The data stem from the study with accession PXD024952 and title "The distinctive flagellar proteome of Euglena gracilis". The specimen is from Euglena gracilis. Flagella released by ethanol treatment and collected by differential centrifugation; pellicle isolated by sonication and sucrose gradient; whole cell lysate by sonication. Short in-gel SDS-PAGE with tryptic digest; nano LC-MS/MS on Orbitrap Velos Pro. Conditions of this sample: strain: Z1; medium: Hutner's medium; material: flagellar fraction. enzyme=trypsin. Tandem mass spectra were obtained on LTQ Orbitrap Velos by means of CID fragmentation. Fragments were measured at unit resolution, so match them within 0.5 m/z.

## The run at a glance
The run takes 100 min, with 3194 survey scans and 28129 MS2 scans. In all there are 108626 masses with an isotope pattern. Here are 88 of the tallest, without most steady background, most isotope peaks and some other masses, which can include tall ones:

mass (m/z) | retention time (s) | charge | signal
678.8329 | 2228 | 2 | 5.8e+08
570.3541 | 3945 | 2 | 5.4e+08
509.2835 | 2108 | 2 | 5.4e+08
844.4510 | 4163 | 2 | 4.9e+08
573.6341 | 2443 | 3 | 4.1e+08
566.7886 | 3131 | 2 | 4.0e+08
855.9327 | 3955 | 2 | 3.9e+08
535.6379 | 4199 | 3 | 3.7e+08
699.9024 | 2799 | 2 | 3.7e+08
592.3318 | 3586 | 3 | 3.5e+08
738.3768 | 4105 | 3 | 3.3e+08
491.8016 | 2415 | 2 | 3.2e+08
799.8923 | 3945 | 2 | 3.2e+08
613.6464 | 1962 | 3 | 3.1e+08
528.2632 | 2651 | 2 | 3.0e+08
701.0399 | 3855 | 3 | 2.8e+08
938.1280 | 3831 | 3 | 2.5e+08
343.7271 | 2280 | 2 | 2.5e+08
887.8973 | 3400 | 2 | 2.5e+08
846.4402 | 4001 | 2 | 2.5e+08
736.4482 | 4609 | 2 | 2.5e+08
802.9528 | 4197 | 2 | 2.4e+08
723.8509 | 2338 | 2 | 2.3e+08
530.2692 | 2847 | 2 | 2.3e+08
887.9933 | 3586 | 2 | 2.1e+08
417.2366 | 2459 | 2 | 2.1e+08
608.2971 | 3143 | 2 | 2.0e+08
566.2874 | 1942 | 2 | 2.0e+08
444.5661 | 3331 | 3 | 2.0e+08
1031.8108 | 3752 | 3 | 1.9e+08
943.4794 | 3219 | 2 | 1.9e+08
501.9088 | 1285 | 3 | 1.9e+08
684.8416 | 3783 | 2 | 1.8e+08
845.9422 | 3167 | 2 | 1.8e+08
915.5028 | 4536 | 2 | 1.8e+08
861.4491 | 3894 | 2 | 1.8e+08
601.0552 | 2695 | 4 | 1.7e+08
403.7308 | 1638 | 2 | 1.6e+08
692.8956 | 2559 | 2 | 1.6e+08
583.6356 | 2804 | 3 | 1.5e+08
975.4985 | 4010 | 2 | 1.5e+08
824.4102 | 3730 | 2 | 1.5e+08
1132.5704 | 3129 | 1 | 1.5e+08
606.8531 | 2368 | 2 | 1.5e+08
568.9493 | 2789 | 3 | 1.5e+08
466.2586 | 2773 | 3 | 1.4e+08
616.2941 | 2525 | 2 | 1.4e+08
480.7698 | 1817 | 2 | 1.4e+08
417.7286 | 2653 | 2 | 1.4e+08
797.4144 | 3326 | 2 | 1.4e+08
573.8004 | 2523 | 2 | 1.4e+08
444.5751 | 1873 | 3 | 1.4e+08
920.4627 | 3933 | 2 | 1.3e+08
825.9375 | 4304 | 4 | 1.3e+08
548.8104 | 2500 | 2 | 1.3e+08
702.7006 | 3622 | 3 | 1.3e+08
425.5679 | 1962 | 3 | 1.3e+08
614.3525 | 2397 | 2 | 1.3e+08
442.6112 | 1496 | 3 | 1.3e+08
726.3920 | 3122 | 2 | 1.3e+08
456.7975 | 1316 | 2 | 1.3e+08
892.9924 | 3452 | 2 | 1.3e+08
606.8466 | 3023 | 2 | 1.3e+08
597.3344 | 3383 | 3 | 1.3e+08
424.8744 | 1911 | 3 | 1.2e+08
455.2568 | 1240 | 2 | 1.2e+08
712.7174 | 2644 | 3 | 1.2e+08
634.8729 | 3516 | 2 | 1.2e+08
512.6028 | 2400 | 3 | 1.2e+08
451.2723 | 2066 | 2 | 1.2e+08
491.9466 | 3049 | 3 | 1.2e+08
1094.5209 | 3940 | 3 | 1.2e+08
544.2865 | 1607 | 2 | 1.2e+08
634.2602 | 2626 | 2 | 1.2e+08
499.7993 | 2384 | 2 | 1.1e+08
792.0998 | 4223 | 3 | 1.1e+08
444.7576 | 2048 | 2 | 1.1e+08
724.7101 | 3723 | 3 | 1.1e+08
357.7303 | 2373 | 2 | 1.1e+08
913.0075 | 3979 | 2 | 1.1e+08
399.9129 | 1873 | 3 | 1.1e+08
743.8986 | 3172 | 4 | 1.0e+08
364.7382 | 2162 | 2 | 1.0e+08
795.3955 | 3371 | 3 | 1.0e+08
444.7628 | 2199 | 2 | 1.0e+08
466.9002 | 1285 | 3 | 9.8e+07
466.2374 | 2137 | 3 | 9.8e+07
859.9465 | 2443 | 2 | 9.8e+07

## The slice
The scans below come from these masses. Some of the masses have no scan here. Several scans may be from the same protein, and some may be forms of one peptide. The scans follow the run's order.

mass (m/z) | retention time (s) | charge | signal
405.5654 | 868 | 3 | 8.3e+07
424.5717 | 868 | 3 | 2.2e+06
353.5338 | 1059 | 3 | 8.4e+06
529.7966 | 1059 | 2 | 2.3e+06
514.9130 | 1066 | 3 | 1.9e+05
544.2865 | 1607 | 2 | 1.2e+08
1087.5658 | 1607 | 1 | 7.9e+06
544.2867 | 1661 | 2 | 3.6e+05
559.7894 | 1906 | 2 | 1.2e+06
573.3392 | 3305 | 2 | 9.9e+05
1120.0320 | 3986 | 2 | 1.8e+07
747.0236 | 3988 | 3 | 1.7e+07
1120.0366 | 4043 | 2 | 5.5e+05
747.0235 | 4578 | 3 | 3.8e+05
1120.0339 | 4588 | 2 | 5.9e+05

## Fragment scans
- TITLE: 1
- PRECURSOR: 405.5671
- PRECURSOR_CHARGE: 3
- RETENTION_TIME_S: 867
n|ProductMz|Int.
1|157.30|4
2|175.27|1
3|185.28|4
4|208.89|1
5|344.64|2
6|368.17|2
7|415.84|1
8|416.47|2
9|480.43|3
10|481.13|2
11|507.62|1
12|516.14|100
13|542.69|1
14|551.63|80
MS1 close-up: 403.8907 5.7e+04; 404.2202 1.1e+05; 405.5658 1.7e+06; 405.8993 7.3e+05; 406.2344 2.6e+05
Possible identities: {"IAAEREEIKR": "99%"}
Fragment assignments: 480.43 y7²⁺, 516.14 y8²⁺, 551.63 y9²⁺, 368.17 y9³⁺, 185.28 b2

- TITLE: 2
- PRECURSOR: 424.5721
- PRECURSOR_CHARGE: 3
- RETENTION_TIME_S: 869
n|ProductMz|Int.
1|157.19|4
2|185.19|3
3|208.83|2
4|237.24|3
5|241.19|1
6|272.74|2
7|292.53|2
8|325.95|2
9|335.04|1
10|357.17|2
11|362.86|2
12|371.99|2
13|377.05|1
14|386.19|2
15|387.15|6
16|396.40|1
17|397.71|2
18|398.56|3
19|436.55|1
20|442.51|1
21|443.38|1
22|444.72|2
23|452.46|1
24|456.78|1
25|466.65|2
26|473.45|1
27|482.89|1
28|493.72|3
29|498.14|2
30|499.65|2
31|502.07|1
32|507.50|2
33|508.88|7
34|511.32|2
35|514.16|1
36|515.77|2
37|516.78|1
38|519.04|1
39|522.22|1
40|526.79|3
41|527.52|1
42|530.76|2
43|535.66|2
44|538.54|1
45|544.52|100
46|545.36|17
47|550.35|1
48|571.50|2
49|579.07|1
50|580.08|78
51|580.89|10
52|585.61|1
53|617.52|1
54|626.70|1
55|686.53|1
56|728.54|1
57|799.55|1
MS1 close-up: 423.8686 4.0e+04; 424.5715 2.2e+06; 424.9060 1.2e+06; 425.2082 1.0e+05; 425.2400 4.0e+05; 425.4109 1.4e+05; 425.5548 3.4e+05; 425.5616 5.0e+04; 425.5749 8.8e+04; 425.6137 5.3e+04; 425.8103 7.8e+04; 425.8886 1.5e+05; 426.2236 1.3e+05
Compared with scan 1, this peptide measures about 57.01 Da heavier. Recurring here: scan 1's b2. Shifted by that mass, divided by the ion's charge: that scan's y7²⁺ to 508.88, y8²⁺ to 544.52, y9²⁺ to 580.08, y9³⁺ to 387.15.
Possible identities: {"IAAEREEIK(+57.02)R": "50%", "IAAERE(+57.02)EIKR": "10%", "IAAE(+57.02)REEIKR": "5%"}
Fragment assignments, taking the likeliest candidate: 237.24 y3²⁺, 444.72 y6²⁺, 508.88 y7²⁺, 544.52 y8²⁺, 580.08 y9²⁺, 387.15 y9³⁺, 185.19 b2

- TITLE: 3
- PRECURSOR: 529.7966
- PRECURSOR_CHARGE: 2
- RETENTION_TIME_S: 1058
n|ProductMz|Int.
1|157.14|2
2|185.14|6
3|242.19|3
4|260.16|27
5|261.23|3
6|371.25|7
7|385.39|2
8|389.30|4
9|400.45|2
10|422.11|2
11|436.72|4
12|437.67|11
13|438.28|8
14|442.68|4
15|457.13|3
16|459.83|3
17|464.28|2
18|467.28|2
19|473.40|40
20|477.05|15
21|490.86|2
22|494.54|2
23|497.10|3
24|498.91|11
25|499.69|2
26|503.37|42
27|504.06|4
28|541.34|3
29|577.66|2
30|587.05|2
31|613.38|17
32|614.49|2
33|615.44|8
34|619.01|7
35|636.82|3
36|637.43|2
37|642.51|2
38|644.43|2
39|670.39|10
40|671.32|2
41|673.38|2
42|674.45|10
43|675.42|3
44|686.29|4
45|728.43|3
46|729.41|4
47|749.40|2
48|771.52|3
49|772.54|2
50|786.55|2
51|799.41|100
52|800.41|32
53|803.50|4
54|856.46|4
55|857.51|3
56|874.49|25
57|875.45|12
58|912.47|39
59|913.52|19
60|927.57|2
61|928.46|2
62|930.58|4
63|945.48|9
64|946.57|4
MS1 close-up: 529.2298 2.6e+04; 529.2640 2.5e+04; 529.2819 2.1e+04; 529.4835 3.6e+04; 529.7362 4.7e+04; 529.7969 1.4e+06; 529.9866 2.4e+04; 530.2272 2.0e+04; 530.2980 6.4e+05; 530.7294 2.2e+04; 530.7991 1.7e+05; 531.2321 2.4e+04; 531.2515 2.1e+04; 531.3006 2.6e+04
Relative to scan 1, the neutral mass is about 156.10 Da lighter. Recurring here: that scan's b2. Moved by the same mass, divided by the ion's charge: scan 1's y8²⁺ to 437.67 (y7²⁺ here), y9²⁺ to 473.40 (y8²⁺ here).
Possible identities: {"IAAEREEIK": "99%"}
Fragment assignments: 260.16 y2, 389.30 y3, 674.45 y5, 803.50 y6, 874.49 y7, 437.67 y7²⁺, 945.48 y8, 473.40 y8²⁺, 185.14 b2, 541.34 b5, 670.39 b6, 799.41 b7, 912.47 b8, 242.19 y2-H2O, 371.25 y3-H2O, 856.46 y7-H2O, 927.57 y8-H2O, 157.14 a2, 671.32 b6 M+1, 675.42 y5 M+1, 800.41 b7 M+1, 875.45 y7 M+1, 913.52 b8 M+1, 946.57 y8 M+1

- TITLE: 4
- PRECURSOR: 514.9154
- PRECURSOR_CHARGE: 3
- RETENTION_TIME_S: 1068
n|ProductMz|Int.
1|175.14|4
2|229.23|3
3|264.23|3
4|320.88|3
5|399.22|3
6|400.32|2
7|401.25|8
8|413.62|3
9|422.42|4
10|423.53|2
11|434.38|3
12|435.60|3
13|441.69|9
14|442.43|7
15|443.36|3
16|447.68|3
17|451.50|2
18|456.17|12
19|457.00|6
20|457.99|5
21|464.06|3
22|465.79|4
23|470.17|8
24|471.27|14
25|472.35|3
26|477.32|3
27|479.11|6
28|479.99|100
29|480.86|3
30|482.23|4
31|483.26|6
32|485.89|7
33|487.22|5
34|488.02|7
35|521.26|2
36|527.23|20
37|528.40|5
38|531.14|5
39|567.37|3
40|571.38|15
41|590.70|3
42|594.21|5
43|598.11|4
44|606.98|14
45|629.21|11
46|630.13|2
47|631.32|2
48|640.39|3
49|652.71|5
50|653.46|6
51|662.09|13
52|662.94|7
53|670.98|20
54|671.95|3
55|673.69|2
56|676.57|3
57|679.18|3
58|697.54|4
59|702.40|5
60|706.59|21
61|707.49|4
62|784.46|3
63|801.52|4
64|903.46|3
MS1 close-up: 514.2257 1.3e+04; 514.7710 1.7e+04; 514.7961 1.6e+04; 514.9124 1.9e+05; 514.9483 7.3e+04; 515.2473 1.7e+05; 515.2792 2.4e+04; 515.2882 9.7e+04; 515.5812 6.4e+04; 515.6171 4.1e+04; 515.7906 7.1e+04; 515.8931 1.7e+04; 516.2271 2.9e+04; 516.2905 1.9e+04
Possible identities: {"MAQAHGYGSIASH(+57.02)R": "70%"}
Fragment assignments: 456.17 y3, 527.23 y4, 640.39 y5, 784.46 y7, 571.38 y10²⁺, 606.98 y11²⁺, 670.98 y12²⁺, 706.59 y13²⁺, 471.27 y13³⁺, 903.46 b9, 662.09 y12-H2O²⁺, 441.69 y12-H2O³⁺, 521.26 b5-H2O, 528.40 y4 M+1

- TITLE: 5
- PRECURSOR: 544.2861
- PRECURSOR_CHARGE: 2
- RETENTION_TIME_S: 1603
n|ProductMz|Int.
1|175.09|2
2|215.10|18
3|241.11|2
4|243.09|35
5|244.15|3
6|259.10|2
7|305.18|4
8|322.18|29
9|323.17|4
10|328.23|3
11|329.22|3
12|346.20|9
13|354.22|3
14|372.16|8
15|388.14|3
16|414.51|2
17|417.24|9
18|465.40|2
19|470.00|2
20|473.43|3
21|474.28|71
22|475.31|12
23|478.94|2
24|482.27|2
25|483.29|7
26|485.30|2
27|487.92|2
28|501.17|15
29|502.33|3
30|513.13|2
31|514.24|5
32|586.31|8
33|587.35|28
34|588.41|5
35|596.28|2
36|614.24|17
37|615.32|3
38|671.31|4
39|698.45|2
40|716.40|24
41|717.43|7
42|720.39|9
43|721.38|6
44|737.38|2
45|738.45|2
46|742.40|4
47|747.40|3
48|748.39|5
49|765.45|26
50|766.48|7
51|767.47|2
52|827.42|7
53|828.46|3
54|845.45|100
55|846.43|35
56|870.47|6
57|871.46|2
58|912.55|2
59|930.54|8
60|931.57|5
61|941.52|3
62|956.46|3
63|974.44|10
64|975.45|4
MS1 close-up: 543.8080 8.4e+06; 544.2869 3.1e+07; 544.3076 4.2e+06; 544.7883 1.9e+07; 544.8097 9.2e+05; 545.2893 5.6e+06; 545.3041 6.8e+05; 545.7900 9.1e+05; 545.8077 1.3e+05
Possible identities: {"IEEELGAQAK": "99%"}
Fragment assignments: 346.20 y3, 417.24 y4, 474.28 y5, 587.35 y6, 716.40 y7, 845.45 y8, 974.44 y9, 243.09 b2, 372.16 b3, 501.17 b4, 614.24 b5, 671.31 b6, 742.40 b7, 870.47 b8, 941.52 b9, 328.23 y3-H2O, 329.22 y3-NH3, 698.45 y7-H2O, 827.42 y8-H2O, 956.46 y9-H2O, 354.22 b3-H2O, 483.29 b4-H2O, 596.28 b5-H2O, 215.10 a2, 586.31 a5, 475.31 y5 M+1, 502.33 b4 M+1, 588.41 y6 M+1, 615.32 b5 M+1, 717.43 y7 M+1, 846.43 y8 M+1, 871.46 b8 M+1, 975.45 y9 M+1

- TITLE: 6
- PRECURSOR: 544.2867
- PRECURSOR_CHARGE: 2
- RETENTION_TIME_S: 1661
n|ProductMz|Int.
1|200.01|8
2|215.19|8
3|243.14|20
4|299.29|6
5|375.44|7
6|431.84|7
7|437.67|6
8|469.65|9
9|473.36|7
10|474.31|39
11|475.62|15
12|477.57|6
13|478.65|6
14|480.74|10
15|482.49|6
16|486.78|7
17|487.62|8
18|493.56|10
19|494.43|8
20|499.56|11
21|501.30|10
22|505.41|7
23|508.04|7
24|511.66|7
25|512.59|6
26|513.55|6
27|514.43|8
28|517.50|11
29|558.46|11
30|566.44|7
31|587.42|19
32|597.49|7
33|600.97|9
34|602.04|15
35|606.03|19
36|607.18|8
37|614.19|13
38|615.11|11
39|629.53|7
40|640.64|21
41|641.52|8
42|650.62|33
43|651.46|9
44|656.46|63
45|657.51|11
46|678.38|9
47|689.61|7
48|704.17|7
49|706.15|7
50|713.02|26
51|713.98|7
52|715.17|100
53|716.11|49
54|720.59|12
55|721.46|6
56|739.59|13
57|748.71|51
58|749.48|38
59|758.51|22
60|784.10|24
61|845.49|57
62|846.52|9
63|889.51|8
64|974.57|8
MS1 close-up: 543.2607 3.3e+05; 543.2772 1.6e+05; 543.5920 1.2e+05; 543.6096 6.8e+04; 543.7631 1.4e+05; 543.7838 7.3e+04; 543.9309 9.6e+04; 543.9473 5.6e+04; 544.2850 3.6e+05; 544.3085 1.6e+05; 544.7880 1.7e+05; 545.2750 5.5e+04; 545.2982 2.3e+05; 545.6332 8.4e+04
Same precursor as scan 5. Recurring here: that scan's b2, b4, b5, y5, y6, y8 and y9.
Possible identities: {"IEEELGAQAK": "99%"}
Fragment assignments: 474.31 y5, 587.42 y6, 845.49 y8, 974.57 y9, 243.14 b2, 501.30 b4, 614.19 b5, 215.19 a2, 473.36 a4, 846.52 y8 M+1

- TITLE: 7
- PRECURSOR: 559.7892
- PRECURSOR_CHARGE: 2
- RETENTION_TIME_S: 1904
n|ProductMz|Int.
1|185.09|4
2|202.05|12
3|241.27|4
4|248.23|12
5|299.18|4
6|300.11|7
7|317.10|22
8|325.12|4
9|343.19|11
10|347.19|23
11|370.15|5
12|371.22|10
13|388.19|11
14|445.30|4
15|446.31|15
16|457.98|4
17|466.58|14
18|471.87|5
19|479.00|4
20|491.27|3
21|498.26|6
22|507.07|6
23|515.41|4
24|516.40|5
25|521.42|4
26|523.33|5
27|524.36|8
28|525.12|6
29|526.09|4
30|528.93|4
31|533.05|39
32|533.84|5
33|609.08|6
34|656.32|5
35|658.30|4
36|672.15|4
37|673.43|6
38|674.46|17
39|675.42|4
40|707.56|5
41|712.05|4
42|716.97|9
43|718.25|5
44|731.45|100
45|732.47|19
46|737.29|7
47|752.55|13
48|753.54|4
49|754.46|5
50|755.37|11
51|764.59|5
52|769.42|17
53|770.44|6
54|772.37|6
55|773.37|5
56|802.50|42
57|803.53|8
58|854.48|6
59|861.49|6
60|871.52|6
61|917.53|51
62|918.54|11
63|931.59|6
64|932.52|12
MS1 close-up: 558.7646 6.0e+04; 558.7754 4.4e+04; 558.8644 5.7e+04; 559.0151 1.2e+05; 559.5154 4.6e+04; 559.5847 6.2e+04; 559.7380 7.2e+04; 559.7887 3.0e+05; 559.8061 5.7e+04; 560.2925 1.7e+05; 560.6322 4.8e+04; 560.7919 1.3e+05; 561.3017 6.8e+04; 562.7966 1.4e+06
Possible identities: unassigned

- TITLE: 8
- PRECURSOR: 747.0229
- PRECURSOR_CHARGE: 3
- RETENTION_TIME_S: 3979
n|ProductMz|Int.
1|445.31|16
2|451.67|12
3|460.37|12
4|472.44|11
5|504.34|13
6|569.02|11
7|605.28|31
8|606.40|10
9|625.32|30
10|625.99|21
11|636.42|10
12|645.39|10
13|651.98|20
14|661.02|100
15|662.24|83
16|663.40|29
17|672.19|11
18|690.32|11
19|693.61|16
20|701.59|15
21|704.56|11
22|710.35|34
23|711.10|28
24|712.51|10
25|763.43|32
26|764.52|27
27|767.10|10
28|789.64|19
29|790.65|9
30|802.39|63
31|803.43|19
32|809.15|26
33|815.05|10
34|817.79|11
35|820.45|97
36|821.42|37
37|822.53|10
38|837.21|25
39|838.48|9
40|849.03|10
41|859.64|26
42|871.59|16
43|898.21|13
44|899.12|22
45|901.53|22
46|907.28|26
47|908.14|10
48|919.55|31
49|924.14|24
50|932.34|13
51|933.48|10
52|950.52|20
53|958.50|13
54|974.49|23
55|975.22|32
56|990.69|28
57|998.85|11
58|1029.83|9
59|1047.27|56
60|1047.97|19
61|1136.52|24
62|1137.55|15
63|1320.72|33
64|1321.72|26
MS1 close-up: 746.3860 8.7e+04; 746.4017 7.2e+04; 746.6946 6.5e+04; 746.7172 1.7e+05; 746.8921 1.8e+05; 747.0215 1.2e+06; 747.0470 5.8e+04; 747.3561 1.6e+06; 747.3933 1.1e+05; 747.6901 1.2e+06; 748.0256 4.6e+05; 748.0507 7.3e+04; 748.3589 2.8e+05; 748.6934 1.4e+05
Possible identities: {"SGETEDAFIADLAVGTGC(+57.02)GQIK": "99%"}
Fragment assignments: 445.31 y4, 605.28 y5, 763.43 y7, 820.45 y8, 919.55 y9, 460.37 y9²⁺, 1047.97 y20²⁺, 504.34 b5, 690.32 b7, 837.21 b8, 950.52 b9, 1136.52 b11, 569.02 b11²⁺, 625.32 b12²⁺, 1320.72 b13, 661.02 b13²⁺, 710.35 b14²⁺, 789.64 b16²⁺, 898.21 b18²⁺, 1047.27 b21²⁺, 901.53 y9-H2O, 651.98 b13-H2O²⁺, 645.39 y13²⁺ or y6-NH3, 990.69 y10 or b20²⁺, 606.40 y5 M+1, 821.42 y8 M+1, 1137.55 b11 M+1, 1321.72 b13 M+1

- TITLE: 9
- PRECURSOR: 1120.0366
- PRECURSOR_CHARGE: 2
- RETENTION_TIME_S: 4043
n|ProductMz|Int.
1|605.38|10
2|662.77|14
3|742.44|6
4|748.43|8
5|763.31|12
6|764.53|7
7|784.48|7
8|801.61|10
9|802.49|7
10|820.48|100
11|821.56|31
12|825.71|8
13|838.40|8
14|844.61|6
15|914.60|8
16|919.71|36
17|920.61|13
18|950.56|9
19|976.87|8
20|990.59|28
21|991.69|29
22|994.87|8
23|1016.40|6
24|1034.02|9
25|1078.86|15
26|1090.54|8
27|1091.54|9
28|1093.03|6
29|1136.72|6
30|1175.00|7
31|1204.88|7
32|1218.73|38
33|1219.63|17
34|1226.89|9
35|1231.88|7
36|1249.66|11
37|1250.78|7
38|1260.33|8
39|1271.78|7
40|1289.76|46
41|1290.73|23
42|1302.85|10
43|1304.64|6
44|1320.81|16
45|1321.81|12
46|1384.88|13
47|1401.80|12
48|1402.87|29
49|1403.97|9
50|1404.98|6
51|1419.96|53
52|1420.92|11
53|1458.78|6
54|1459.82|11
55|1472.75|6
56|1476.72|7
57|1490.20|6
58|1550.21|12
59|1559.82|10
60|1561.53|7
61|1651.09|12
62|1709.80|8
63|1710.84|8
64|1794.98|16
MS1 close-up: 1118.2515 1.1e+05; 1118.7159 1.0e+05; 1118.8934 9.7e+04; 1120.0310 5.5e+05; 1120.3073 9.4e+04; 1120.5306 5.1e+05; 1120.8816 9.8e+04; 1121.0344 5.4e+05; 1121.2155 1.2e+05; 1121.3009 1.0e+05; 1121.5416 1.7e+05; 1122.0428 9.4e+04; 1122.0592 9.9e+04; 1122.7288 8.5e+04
Same neutral mass as scan 8, at another charge. The peaks in common include that scan's b9, b11, b13, y5, y7, y8 and y9.
Possible identities: {"SGETEDAFIADLAVGTGC(+57.02)GQIK": "99%"}
Fragment assignments: 605.38 y5, 763.31 y7, 820.48 y8, 919.71 y9, 990.59 y10, 1218.73 y12, 1289.76 y13, 1402.87 y14, 950.56 b9, 1136.72 b11, 1249.66 b12, 1320.81 b13, 1419.96 b14, 1476.72 b15, 1794.98 b18, 1271.78 y13-H2O, 1384.88 y14-H2O, 1302.85 b13-H2O, 1401.80 b14-H2O, 1458.78 b15-H2O, 1559.82 b16-H2O, 821.56 y8 M+1, 920.61 y9 M+1, 1219.63 y12 M+1, 1250.78 b12 M+1, 1290.73 y13 M+1, 1321.81 b13 M+1, 1403.97 y14 M+1, 1420.92 b14 M+1

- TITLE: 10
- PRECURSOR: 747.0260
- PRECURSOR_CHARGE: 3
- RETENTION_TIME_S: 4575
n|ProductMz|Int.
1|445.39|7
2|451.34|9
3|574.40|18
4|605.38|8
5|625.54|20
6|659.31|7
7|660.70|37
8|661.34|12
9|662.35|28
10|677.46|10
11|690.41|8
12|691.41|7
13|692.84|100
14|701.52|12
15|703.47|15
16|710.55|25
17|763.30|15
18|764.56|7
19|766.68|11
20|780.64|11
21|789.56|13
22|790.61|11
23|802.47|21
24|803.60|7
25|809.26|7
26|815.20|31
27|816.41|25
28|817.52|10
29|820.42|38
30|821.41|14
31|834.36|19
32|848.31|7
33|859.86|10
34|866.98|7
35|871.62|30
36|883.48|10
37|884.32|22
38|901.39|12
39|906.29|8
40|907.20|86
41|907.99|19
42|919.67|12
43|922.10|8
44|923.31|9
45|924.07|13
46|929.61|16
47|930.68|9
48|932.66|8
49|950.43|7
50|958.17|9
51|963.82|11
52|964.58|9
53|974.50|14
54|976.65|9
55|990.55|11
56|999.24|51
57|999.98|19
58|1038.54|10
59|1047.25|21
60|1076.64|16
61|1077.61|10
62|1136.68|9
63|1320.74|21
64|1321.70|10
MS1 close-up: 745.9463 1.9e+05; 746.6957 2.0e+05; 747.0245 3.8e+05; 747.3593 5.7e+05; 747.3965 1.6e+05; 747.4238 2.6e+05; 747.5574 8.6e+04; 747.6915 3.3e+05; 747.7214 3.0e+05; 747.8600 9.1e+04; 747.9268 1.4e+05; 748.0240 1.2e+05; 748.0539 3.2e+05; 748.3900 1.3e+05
Same neutral mass as scan 9, at another charge, but 9 min later. Recurring here: scan 9's b9, b11, b13, y5, y7, y8, y9 and y10.
Possible identities: {"SGETEDAFIADLAVGTGC(+57.02)GQIK": "99%"}
Fragment assignments: 445.39 y4, 605.38 y5, 662.35 y6, 763.30 y7, 820.42 y8, 919.67 y9, 990.55 y10, 1076.64 y21²⁺, 690.41 b7, 950.43 b9, 1136.68 b11, 625.54 b12²⁺, 1320.74 b13, 660.70 b13²⁺, 710.55 b14²⁺, 789.56 b16²⁺, 1047.25 b21²⁺, 901.39 y9-H2O, 692.84 y14-H2O²⁺, 821.41 y8 M+1, 1321.70 b13 M+1

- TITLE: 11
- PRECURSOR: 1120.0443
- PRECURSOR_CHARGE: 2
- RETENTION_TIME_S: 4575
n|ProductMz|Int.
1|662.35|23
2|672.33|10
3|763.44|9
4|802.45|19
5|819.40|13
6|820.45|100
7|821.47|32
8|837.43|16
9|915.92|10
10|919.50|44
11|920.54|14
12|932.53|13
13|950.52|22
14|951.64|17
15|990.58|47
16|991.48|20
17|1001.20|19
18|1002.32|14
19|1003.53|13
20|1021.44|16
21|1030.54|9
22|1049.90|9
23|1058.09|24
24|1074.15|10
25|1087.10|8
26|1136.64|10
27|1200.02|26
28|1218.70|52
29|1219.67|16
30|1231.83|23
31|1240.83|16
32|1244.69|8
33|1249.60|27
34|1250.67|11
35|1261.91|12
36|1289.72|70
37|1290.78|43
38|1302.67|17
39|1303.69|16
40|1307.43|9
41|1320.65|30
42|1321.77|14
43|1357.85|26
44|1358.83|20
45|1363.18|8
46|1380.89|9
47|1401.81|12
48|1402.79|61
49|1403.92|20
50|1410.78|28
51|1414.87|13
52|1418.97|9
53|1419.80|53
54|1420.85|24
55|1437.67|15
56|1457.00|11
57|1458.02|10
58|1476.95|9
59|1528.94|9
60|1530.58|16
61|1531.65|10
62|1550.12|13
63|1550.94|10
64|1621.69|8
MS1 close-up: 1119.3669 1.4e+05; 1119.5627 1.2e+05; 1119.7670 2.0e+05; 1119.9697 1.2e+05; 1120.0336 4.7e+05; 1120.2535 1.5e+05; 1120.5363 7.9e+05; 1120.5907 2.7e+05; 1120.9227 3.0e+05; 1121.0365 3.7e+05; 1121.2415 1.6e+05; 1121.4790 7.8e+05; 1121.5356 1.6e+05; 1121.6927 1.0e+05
The same precursor as scan 9, but 9 min later. Recurring here: that scan's b14, y7, y8, y9, y10, y12, y13 and y14.
Possible identities: {"SGETEDAFIADLAVGTGC(+57.02)GQIK": "90%"}
Fragment assignments: 662.35 y6, 763.44 y7, 820.45 y8, 919.50 y9, 990.58 y10, 1218.70 y12, 1289.72 y13, 1402.79 y14, 837.43 b8, 950.52 b9, 1021.44 b10, 1136.64 b11, 1249.60 b12, 1320.65 b13, 1419.80 b14, 802.45 y8-H2O, 672.33 b7-H2O, 819.40 b8-H2O, 932.53 b9-H2O, 1302.67 b13-H2O, 821.47 y8 M+1, 920.54 y9 M+1, 951.64 b9 M+1, 991.48 y10 M+1, 1219.67 y12 M+1, 1250.67 b12 M+1, 1290.78 y13 M+1, 1303.69 b13-H2O M+1, 1321.77 b13 M+1, 1403.92 y14 M+1, 1420.85 b14 M+1

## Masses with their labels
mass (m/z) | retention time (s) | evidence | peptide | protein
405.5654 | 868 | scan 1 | IAAEREEIKR | Paraflagellar rod protein PR5 (O81157)
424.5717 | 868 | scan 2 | IAAEREEIK(+57.02)R (uncertain) | Paraflagellar rod protein PR5 (O81157), if the peptide is right
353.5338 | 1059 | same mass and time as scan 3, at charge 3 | IAAEREEIK | Paraflagellar rod protein PR5 (O81157)
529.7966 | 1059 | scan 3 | IAAEREEIK | Paraflagellar rod protein PR5 (O81157)
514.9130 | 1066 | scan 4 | MAQAHGYGSIASH(+57.02)R (uncertain) | eno29, if the peptide is right
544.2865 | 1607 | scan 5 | IEEELGAQAK | eno29
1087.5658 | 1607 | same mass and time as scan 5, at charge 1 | IEEELGAQAK | eno29
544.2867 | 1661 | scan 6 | IEEELGAQAK | eno29
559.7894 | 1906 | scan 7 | unlabelled | -
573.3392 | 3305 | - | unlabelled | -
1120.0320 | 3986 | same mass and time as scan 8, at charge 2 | SGETEDAFIADLAVGTGC(+57.02)GQIK | eno29
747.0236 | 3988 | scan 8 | SGETEDAFIADLAVGTGC(+57.02)GQIK | eno29
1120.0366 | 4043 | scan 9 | SGETEDAFIADLAVGTGC(+57.02)GQIK | eno29
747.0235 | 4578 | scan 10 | SGETEDAFIADLAVGTGC(+57.02)GQIK | eno29
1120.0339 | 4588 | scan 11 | SGETEDAFIADLAVGTGC(+57.02)GQIK | eno29

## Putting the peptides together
- Scans 1 and 3: 2 peptides of Paraflagellar rod protein PR5 (O81157, Euglena gracilis). These scans cover residues 107-116 of its 143 residues. Scan 2 may belong here too.
- Scans 5, 6, 8, 9, 10 and 11: 2 peptides of phosphopyruvate hydratase (eno29, Q9LEK6, Euglena gracilis). These scans cover residues 428-449 and 468-477 of its 485 residues. Scan 4 may belong here too.